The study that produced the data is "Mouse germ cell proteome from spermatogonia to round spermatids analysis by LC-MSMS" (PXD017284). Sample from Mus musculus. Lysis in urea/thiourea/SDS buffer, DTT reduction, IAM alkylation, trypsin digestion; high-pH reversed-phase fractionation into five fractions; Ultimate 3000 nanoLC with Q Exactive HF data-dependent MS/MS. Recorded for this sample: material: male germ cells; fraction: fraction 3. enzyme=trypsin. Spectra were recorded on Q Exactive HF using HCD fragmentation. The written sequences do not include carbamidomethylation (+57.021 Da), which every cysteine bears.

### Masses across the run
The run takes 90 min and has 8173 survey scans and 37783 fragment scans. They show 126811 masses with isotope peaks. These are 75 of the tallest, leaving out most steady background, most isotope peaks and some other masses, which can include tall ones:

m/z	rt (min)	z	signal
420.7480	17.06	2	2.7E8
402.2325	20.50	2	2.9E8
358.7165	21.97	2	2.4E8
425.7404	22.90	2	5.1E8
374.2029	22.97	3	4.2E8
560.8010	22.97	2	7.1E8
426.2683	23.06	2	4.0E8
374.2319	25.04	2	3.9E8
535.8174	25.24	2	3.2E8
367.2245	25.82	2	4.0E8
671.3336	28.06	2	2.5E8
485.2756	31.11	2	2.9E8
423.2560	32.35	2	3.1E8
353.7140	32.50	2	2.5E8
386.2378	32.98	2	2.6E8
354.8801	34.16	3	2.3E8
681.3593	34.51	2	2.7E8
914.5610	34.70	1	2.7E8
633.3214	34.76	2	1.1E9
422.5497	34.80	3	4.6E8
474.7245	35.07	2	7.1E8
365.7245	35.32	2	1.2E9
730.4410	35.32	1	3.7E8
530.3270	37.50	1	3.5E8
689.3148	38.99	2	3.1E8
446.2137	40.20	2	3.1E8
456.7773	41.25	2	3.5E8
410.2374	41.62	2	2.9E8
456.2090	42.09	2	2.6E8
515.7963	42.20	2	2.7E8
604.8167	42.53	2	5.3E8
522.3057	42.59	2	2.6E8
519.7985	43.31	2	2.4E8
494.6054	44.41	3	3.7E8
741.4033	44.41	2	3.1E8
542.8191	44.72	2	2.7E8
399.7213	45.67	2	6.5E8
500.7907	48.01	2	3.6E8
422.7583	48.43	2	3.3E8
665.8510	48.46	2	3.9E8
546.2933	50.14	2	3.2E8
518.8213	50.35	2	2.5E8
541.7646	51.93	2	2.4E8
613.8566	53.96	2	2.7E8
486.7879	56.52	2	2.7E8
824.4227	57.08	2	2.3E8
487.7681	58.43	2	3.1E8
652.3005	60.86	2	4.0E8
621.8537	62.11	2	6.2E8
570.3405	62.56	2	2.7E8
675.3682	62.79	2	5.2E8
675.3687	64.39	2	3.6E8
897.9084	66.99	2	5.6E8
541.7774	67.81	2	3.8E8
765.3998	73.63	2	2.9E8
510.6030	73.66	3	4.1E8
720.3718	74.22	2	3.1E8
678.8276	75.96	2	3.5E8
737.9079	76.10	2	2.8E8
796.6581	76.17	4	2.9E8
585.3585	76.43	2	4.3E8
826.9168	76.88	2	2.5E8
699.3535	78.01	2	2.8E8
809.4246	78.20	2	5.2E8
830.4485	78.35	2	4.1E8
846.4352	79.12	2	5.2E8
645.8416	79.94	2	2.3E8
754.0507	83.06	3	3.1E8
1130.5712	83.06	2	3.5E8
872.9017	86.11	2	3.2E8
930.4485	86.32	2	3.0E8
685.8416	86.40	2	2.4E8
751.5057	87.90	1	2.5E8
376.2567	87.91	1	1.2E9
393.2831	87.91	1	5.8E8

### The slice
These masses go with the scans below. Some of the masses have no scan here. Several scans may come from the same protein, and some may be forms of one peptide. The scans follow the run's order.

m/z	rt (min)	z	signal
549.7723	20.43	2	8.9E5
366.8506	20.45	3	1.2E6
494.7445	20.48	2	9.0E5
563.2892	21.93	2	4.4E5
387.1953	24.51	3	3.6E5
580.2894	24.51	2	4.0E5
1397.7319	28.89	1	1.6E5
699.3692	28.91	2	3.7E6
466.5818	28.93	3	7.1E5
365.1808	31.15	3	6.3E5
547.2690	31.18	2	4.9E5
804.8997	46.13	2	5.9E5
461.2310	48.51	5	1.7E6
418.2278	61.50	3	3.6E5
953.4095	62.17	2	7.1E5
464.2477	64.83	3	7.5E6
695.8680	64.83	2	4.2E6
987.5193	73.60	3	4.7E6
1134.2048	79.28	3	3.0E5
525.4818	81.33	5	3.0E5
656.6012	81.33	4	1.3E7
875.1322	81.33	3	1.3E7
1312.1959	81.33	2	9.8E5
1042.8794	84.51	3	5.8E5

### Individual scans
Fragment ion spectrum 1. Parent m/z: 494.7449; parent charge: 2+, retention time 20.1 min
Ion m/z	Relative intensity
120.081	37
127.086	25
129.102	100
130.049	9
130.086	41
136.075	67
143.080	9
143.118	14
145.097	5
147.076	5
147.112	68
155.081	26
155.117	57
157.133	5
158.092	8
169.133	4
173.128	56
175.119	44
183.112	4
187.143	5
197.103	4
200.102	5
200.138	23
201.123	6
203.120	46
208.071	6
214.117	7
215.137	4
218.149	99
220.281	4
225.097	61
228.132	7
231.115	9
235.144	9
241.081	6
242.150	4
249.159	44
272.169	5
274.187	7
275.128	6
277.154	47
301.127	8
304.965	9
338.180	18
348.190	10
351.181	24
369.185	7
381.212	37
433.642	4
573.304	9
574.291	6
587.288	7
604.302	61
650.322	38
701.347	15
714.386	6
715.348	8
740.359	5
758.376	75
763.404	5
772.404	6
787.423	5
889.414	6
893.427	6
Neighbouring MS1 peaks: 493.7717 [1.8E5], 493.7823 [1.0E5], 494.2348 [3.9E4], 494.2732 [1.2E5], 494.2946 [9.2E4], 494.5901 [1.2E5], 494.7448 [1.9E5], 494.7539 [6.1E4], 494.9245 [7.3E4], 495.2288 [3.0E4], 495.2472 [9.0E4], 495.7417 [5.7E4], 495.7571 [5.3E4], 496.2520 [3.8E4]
Peak assignments: 175.12 y1, 604.30 y6, 701.35 y7, 351.18 y7++, 758.38 y8, 889.41 y9, 231.12 b2, 158.09 y1-NH3, 740.36 y8-H2O, 203.12 a2
Rank 1: VMGPPSSGTR, near certain, 99%
Source protein: Centromere protein T (Cenpt, Q3TJM4)

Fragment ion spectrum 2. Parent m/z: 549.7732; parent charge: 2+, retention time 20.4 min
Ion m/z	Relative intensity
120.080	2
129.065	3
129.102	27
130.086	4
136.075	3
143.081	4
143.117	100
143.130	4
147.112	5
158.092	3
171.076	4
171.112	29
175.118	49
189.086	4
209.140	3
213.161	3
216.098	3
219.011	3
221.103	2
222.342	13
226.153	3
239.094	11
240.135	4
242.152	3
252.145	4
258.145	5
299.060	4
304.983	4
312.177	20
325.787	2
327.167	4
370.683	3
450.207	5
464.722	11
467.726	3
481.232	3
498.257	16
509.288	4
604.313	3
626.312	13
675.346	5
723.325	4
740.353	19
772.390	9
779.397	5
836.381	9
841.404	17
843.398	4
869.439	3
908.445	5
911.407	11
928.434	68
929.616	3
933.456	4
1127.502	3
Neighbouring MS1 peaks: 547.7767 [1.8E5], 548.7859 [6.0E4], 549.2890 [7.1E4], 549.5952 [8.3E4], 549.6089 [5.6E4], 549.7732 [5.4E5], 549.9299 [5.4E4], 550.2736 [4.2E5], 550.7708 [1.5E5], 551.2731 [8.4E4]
Peak assignments: 175.12 y1, 312.18 y2, 498.26 y3, 626.31 y4, 740.35 y5, 370.68 y5++, 841.40 y6, 928.43 y7, 464.72 y7++, 171.11 b2, 258.15 b3, 158.09 y1-NH3, 481.23 y3-NH3, 723.33 y5-NH3, 911.41 y7-NH3, 240.14 b3-H2O, 143.12 a2, 171.08 int(ST-H2O), 189.09 int(ST), 216.10 int(TN)
Rank 1: AVSTNQWHR, near certain, 99%
Source protein: SEC23-interacting protein (Sec23ip, Q6NZC7)

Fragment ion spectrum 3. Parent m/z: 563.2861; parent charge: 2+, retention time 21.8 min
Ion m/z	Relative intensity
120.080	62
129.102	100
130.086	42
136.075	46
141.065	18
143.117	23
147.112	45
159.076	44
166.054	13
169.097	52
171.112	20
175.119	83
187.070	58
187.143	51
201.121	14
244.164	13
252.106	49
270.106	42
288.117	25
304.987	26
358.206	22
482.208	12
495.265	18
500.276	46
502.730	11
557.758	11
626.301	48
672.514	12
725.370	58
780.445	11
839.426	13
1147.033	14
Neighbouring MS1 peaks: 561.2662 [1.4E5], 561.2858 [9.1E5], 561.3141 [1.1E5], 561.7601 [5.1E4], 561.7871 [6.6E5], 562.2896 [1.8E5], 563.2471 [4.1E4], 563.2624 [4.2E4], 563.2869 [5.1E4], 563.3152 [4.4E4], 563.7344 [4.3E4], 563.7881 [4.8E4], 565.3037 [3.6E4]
Peak assignments: 147.11 y1, 244.16 y2, 358.21 y3, 495.27 y4, 626.30 y5, 725.37 y6, 187.07 b2, 288.12 b3, 129.10 y1-H2O, 130.09 y1-NH3, 270.11 b3-H2O, 159.08 a2, 252.11 int(HN)
Rank 1: GETIVMHNPK, near certain, 99%
Source protein: SEC23-interacting protein (Sec23ip, Q6NZC7)

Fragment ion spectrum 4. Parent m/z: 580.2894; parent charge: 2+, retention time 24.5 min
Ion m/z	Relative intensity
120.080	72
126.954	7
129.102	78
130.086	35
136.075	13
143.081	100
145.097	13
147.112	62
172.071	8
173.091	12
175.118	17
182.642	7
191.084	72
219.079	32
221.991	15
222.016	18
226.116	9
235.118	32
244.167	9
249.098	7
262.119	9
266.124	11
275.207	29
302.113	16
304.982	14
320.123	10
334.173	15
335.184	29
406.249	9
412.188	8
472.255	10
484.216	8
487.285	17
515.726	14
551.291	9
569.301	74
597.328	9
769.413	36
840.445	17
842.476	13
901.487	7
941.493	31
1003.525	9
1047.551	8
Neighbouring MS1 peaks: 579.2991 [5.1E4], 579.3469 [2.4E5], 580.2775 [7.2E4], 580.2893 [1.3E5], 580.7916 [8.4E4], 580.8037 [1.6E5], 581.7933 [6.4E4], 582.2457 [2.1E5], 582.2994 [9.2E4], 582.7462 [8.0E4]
Peak assignments: 147.11 y1, 335.18 y3, 472.26 y4, 569.30 y5, 769.41 y7, 840.45 y8, 941.49 y9, 219.08 b2, 320.12 b3, 129.10 y1-H2O, 130.09 y1-NH3, 551.29 y5-H2O, 302.11 b3-H2O, 191.08 a2
Rank 1: SMTASLPHSTK, near certain, 99%
Source protein: Macrophage scavenger receptor types I and II (Msr1, P30204)

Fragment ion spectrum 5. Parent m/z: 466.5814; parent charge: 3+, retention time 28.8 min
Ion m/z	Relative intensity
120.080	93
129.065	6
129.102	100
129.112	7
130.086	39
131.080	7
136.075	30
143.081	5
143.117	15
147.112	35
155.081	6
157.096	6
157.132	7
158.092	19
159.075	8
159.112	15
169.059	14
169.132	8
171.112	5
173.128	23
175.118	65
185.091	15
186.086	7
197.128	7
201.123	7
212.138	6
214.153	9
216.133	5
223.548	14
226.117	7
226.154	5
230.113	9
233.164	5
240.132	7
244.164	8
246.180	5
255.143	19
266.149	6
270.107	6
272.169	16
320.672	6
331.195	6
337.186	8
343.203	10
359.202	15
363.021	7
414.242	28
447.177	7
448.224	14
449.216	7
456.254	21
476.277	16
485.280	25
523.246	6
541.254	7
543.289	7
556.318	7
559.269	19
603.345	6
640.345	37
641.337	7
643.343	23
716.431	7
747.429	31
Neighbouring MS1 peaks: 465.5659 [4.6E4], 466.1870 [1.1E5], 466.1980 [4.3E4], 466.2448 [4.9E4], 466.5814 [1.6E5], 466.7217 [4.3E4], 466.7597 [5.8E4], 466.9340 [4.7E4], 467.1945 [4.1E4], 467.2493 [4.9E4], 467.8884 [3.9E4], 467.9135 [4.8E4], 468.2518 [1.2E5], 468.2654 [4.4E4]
Peak assignments: 175.12 y1, 272.17 y2, 343.20 y3, 414.24 y4, 485.28 y5, 556.32 y6, 643.34 y7, 185.09 b2, 559.27 b6, 158.09 y1-NH3, 255.14 y2-NH3, 541.25 b6-H2O, 157.10 a2, 230.11 int(SAA), 240.13 int(AAP), 129.11 immonium R
Rank 1: SPTTTAPVSAAAAPR, near certain, 99%
Source protein: ETS-related transcription factor Elf-2 (Elf2, Q9JHC9)

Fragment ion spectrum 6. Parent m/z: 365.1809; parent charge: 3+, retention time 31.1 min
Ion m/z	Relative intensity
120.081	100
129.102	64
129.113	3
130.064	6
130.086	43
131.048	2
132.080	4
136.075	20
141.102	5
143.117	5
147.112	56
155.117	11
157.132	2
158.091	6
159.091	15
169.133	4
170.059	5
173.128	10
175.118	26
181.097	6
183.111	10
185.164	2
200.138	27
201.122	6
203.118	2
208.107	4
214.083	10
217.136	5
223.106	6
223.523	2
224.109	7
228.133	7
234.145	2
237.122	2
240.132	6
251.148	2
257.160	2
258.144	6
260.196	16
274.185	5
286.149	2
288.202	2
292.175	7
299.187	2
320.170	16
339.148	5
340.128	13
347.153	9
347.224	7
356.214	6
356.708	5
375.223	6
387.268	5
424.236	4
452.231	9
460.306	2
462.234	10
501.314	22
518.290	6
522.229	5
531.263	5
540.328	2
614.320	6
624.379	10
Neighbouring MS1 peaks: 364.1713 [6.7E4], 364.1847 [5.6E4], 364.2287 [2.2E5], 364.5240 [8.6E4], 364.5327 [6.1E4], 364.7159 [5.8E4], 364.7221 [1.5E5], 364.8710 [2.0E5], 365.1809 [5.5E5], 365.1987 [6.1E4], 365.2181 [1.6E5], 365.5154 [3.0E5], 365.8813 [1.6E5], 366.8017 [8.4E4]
Peak assignments: 147.11 y1, 260.20 y2, 347.22 y3, 460.31 y4, 299.19 y5++, 356.71 y6++, 129.10 y1-H2O, 130.09 y1-NH3, 120.08 immonium F
Rank 1: FM[+15.9949]SDHLSIK, near certain, 99%
Source protein: Chromatin remodeling regulator CECR2 (Cecr2, E9Q2Z1)

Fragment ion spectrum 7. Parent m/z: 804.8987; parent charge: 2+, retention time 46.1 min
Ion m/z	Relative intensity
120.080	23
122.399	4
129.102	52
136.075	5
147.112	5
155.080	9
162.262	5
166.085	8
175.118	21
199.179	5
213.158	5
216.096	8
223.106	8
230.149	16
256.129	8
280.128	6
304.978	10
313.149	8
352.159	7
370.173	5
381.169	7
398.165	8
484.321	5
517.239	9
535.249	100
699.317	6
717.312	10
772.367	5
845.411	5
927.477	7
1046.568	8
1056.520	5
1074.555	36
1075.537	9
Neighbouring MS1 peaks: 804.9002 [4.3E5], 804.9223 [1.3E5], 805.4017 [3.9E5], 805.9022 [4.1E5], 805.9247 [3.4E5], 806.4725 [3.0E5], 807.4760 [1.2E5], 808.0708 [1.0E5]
Peak assignments: nothing assigned
Rank 1: unassigned

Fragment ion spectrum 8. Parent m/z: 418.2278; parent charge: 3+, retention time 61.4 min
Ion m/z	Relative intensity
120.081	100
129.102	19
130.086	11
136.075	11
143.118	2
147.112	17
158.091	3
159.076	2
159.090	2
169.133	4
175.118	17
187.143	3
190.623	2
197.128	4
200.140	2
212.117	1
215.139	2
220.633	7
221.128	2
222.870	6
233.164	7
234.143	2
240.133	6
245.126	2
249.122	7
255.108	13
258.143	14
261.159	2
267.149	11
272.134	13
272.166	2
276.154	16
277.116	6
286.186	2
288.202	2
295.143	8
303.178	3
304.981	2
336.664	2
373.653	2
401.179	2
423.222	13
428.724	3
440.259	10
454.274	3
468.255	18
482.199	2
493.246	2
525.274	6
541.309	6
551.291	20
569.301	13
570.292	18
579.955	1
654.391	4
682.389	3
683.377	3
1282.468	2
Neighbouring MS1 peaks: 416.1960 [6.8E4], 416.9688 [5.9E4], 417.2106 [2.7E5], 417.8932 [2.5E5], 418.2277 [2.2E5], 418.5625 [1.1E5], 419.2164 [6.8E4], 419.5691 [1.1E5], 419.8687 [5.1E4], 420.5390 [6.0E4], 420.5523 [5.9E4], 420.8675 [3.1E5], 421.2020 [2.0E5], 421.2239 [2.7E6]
Peak assignments: 147.11 y1, 276.15 y2, 423.22 y3, 212.12 y3++, 570.29 y4, 683.38 y5, 272.13 b2, 468.26 b4, 569.30 b5, 682.39 b6, 129.10 y1-H2O, 130.09 y1-NH3, 258.14 y2-H2O, 255.11 b2-NH3, 551.29 b5-H2O, 440.26 a4, 541.31 a5, 654.39 a6, 169.13 int(PV-CO), 187.14 int(TL-CO), 197.13 int(PV), 215.14 int(TL), 233.16 int(LF-CO), 249.12 int(FE-CO), 261.16 int(LF), 267.15 int(FF-CO), 277.12 int(FE), 295.14 int(FF), 454.27 int(RPVT), 120.08 immonium F
Rank 1: DRPVTLFFEK picked at isotope +1, near certain, 99%
Source protein: Unconventional myosin-IXa (Myo9a, Q8C170)

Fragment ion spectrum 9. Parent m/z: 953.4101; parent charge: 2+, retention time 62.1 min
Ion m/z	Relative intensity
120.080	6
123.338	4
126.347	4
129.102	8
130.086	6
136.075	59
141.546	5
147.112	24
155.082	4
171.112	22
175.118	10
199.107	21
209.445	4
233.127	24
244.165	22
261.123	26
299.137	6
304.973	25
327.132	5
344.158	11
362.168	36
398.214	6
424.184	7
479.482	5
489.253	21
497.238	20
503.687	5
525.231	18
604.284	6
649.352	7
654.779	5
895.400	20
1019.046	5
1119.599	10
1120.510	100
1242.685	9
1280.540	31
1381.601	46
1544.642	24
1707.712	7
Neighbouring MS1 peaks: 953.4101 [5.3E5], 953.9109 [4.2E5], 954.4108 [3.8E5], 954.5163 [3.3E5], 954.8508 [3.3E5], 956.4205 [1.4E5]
Peak assignments: 175.12 y1, 489.25 y3, 604.28 y4, 895.40 y7, 1120.51 y9, 1280.54 y10, 1381.60 y11, 1544.64 y12, 1707.71 y13, 199.11 b2, 362.17 b3, 525.23 b4, 344.16 b3-H2O, 171.11 a2, 497.24 a4, 233.13 int(PY-CO), 261.12 int(PY), 299.14 int(YY-CO), 327.13 int(YY), 424.18 int(PYY), 120.08 immonium F, 136.08 immonium Y
Rank 1: TPYYTCPQGFSDWQR, near certain, 99%
Source protein: Chromatin remodeling regulator CECR2 (Cecr2, E9Q2Z1)

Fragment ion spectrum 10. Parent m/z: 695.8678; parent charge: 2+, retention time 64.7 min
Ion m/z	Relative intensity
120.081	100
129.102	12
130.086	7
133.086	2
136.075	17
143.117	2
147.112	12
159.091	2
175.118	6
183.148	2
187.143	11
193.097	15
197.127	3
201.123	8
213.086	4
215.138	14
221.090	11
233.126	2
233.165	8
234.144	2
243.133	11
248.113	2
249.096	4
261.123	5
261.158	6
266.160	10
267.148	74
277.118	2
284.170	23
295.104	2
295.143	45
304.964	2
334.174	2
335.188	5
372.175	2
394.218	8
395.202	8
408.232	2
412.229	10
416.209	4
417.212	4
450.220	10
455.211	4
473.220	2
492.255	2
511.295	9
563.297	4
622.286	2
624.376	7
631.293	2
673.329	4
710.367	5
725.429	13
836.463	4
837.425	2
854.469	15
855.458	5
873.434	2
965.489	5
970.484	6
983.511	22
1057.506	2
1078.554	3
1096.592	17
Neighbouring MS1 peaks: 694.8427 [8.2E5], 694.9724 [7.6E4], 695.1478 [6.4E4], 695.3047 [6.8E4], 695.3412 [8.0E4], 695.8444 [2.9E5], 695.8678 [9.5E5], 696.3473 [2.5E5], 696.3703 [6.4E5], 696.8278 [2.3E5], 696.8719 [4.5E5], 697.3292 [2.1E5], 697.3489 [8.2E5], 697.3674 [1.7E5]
Peak assignments: 147.11 y1, 284.17 y2, 412.23 y3, 511.30 y4, 624.38 y5, 725.43 y6, 854.47 y7, 983.51 y8, 492.26 y8++, 1096.59 y9, 295.14 b2, 129.10 y1-H2O, 130.09 y1-NH3, 266.16 y2-H2O, 394.22 y3-H2O, 395.20 y3-NH3, 836.46 y7-H2O, 267.15 a2, 187.14 int(TL-CO), 197.13 int(TL-H2O), 215.14 int(TL), 233.17 int(FL-CO), 243.13 int(LE), 261.16 int(FL), 372.18 int(LEE), 473.22 int(LEET), 120.08 immonium F
Rank 1: FFLEETLVQHK, near certain, 99%
Source protein: Opioid growth factor receptor (Ogfr, Q99PG2)

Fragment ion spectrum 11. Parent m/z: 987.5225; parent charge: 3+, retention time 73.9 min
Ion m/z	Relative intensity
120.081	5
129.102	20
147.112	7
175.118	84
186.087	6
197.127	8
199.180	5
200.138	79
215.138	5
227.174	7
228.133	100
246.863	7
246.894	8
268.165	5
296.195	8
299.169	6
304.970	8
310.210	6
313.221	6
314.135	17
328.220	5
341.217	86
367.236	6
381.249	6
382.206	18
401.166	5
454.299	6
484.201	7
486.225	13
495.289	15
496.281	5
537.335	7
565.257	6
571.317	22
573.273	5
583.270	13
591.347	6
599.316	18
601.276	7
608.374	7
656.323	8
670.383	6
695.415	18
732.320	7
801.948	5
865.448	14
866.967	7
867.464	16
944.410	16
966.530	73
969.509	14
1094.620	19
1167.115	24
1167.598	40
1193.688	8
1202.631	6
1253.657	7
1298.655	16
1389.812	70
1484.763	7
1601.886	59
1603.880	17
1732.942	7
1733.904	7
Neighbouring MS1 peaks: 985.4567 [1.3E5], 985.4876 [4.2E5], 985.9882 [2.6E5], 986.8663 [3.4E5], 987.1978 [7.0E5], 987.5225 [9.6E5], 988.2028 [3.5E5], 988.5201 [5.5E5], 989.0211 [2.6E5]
Peak assignments: 175.12 y1, 571.32 y5, 670.38 y6, 966.53 y9, 1094.62 y10, 1193.69 y11, 1389.81 y13, 695.42 y13++, 1601.89 y15, 1732.94 y16, 866.97 y16++, 1167.12 y22++, 1202.63 y23++, 228.13 b2, 341.22 b3, 454.30 b4, 537.34 b5-H2O, 608.37 b6-H2O, 200.14 a2, 313.22 a3, 197.13 int(PV), 199.18 int(IL-CO), 215.14 int(LT), 227.17 int(IL), 296.20 int(PVV), 299.17 int(AQV), 310.21 int(LLT-H2O), 314.14 int(PES), 328.22 int(LLT), 401.17 int(PESS), 601.28 int(PESSTV), 867.46 y16++ M+1
Rank 1: NILLTAPESSTVMPDPVVKPAQVPEVAR picked at isotope +2, very likely, 90%
Source protein: Centromere protein T (Cenpt, Q3TJM4)

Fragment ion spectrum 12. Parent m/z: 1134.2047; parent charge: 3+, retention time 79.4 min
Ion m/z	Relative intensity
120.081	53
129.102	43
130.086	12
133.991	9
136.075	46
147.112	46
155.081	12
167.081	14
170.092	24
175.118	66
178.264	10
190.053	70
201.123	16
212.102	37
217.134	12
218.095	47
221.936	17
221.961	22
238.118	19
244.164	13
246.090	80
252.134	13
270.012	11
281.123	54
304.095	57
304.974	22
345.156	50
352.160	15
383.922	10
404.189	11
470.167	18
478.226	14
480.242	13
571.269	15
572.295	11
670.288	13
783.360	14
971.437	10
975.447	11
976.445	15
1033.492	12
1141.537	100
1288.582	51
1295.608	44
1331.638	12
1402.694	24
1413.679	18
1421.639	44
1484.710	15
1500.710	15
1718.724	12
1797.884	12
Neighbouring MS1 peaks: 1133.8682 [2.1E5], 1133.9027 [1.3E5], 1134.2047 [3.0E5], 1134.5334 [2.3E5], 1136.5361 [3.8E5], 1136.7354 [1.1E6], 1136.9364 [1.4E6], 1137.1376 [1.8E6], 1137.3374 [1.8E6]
Peak assignments: 175.12 y1, 404.19 y3, 670.29 y5, 783.36 y6, 1141.54 y9, 571.27 y9++, 1288.58 y10, 246.09 b2, 345.16 b3, 218.10 a2, 252.13 int(PPG), 478.23 int(PPPGE), 480.24 int(PPGEV), 120.08 immonium F, 136.08 immonium Y
Rank 1: NMVTQYWPDREPPPGEVIFPFNIHENDR picked at isotope +3, very likely, 90%
Source protein: Importin-8 (Ipo8, Q7TMY7)

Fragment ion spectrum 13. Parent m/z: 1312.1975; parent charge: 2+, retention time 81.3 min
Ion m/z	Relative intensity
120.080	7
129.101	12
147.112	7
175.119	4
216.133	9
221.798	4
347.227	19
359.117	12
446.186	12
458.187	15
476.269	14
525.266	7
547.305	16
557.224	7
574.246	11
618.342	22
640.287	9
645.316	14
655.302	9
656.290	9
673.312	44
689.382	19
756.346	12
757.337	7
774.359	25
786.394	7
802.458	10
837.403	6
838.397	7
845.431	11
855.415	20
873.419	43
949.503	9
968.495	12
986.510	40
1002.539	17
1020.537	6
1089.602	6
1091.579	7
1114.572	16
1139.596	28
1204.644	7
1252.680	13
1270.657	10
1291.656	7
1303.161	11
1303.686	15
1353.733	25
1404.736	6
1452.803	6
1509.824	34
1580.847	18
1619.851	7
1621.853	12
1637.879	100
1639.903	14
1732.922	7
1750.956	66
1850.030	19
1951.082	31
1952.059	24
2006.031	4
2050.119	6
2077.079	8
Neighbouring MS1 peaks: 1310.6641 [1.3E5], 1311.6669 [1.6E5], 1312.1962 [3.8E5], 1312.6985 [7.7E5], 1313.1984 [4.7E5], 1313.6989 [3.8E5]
Peak assignments: 147.11 y1, 347.23 y3, 476.27 y4, 547.31 y5, 618.34 y6, 689.38 y7, 802.46 y8, 1002.54 y10, 1139.60 y11, 1252.68 y12, 1353.73 y13, 1452.80 y14, 1509.82 y15, 1580.85 y16, 1637.88 y17, 1750.96 y18, 1850.03 y19, 1951.08 y20, 2050.12 y21, 1089.60 y22++, 1204.64 y24++, 216.13 b2, 446.19 b4, 574.25 b5, 673.31 b6, 774.36 b7, 873.42 b8, 986.51 b9, 1114.57 b11, 1270.66 b13, 1621.85 b16, 2006.03 b20, 2077.08 b21, 129.10 y1-H2O, 1619.85 y17-H2O, 557.22 b5-NH3, 655.30 b6-H2O, 656.29 b6-NH3, 756.35 b7-H2O, 757.34 b7-NH3, 855.42 b8-H2O, 968.50 b9-H2O, 645.32 a6, 845.43 a8, 1303.69 precursor-NH3++, 359.12 int(DDQ), 458.19 int(DDQV)
Rank 1: SKDDQVTVIGAGVTLHEALAAAESLK, near certain, 99%
Source protein: Transketolase (Tkt, P40142)

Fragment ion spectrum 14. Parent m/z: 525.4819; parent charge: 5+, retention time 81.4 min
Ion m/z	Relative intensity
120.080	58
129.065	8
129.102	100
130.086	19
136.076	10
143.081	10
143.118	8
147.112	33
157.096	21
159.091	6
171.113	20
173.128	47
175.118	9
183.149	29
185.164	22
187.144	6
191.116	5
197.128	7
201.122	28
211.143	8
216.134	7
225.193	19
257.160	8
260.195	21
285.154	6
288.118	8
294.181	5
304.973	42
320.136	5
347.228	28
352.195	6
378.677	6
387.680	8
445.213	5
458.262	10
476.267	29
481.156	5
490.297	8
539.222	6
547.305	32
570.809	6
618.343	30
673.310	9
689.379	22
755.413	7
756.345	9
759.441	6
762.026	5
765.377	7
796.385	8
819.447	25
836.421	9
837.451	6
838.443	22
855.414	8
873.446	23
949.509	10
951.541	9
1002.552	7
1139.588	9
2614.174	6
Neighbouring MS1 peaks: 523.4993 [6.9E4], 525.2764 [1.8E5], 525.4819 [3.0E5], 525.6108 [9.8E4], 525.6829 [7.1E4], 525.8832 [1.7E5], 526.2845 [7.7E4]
The same neutral mass as scan 13, in a different charge state and at about the same time. Recurring here: scan 13's y1, y3, y4, y5, y6, y7, y10 and y11.
Peak assignments: 147.11 y1, 260.20 y2, 347.23 y3, 476.27 y4, 547.31 y5, 618.34 y6, 689.38 y7, 1002.55 y10, 1139.59 y11, 755.41 y15++, 819.45 y17++, 216.13 b2, 673.31 b6, 387.68 b7++, 129.10 y1-H2O, 130.09 y1-NH3, 458.26 y4-H2O, 756.35 b7-H2O, 378.68 b7-H2O++, 855.41 b8-H2O, 285.15 int(GAGV), 288.12 int(AES), 352.20 int(TLH)
Rank 1: SKDDQVTVIGAGVTLHEALAAAESLK, near certain, 99%
Source protein: Transketolase (Tkt, P40142)

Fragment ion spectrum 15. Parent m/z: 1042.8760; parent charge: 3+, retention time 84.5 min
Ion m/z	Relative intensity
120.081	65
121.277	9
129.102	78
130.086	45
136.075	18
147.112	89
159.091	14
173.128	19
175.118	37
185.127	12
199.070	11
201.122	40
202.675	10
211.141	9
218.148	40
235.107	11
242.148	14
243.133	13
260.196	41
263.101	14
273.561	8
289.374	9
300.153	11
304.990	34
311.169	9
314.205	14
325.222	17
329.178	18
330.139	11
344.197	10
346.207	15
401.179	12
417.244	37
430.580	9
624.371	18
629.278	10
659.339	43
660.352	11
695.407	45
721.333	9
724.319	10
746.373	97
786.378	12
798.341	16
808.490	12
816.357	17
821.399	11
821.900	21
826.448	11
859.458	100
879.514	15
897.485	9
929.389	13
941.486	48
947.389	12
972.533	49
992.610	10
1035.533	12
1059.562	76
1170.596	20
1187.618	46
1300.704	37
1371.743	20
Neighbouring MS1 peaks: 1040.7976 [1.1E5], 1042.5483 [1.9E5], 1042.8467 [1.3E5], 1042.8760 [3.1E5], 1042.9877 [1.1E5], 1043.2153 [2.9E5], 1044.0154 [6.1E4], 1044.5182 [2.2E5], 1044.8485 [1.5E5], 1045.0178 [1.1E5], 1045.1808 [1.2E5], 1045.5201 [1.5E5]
Peak assignments: 147.11 y1, 218.15 y2, 346.21 y3, 417.24 y4, 659.34 y6, 746.37 y7, 859.46 y8, 972.53 y9, 1059.56 y10, 1187.62 y11, 1300.70 y12, 1371.74 y13, 201.12 b2, 314.21 b3, 816.36 b7, 947.39 b8, 821.40 b15++, 129.10 y1-H2O, 130.09 y1-NH3, 329.18 y3-NH3, 1170.60 y11-NH3, 798.34 b7-H2O, 929.39 b8-H2O, 173.13 a2, 185.13 int(AL), 242.15 int(LQ), 243.13 int(IE), 300.15 int(VEA), 325.22 int(PVK), 330.14 int(SNQ), 624.37 int(PVKVEA), 821.90 b15++ M+1
Rank 1: SLIEDEEMPVKVEAALALQSLISNQAQAK picked at isotope +1, near certain, 99%
Source protein: Importin-8 (Ipo8, Q7TMY7)

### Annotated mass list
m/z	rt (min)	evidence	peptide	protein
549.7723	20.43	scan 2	AVSTNQWHR	Sec23ip
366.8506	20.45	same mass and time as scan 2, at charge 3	AVSTNQWHR	Sec23ip
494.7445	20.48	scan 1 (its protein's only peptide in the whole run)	VMGPPSSGTR	Cenpt (rests on one peptide)
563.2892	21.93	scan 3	GETIVMHNPK	Sec23ip
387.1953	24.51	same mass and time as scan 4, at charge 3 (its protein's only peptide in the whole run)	SMTASLPHSTK	Msr1 (rests on one peptide)
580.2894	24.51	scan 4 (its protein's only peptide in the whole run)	SMTASLPHSTK	Msr1 (rests on one peptide)
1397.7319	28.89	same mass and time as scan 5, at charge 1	SPTTTAPVSAAAAPR	Elf2
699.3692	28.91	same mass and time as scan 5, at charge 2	SPTTTAPVSAAAAPR	Elf2
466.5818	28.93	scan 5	SPTTTAPVSAAAAPR	Elf2
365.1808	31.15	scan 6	FM[+15.9949]SDHLSIK	Cecr2
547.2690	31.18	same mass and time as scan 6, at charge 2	FM[+15.9949]SDHLSIK	Cecr2
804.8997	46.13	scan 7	unknown	-
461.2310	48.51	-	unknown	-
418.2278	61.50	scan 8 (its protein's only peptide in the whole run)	DRPVTLFFEK picked at isotope +1	Myo9a (rests on one peptide)
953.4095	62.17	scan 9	TPYYTCPQGFSDWQR	Cecr2
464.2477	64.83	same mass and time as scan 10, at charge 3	FFLEETLVQHK	Ogfr
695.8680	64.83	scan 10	FFLEETLVQHK	Ogfr
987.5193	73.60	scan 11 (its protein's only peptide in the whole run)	NILLTAPESSTVMPDPVVKPAQVPEVAR picked at isotope +2	Cenpt (rests on one peptide)
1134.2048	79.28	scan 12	NMVTQYWPDREPPPGEVIFPFNIHENDR picked at isotope +3	Ipo8
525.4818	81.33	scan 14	SKDDQVTVIGAGVTLHEALAAAESLK	Tkt
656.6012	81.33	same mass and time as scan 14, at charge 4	SKDDQVTVIGAGVTLHEALAAAESLK	Tkt
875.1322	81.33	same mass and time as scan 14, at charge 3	SKDDQVTVIGAGVTLHEALAAAESLK	Tkt
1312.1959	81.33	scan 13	SKDDQVTVIGAGVTLHEALAAAESLK	Tkt
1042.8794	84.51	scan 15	SLIEDEEMPVKVEAALALQSLISNQAQAK picked at isotope +1	Ipo8

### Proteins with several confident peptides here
- Scans 1 and 11: 2 peptides of Centromere protein T (Cenpt, Q3TJM4). These scans cover residues 93-120 and 291-300 of its 515 residues.
- Scans 2 and 3: 2 peptides of SEC23-interacting protein (Sec23ip, Q6NZC7). These scans cover residues 369-377 and 384-393 of its 998 residues.
- Scans 6 and 9: 2 peptides of Chromatin remodeling regulator CECR2 (Cecr2, E9Q2Z1). These scans cover residues 305-313 and 1189-1203 of its 1453 residues.
- Scans 12 and 15: 2 peptides of Importin-8 (Ipo8, Q7TMY7). These scans cover residues 62-89 and 505-533 of its 1010 residues.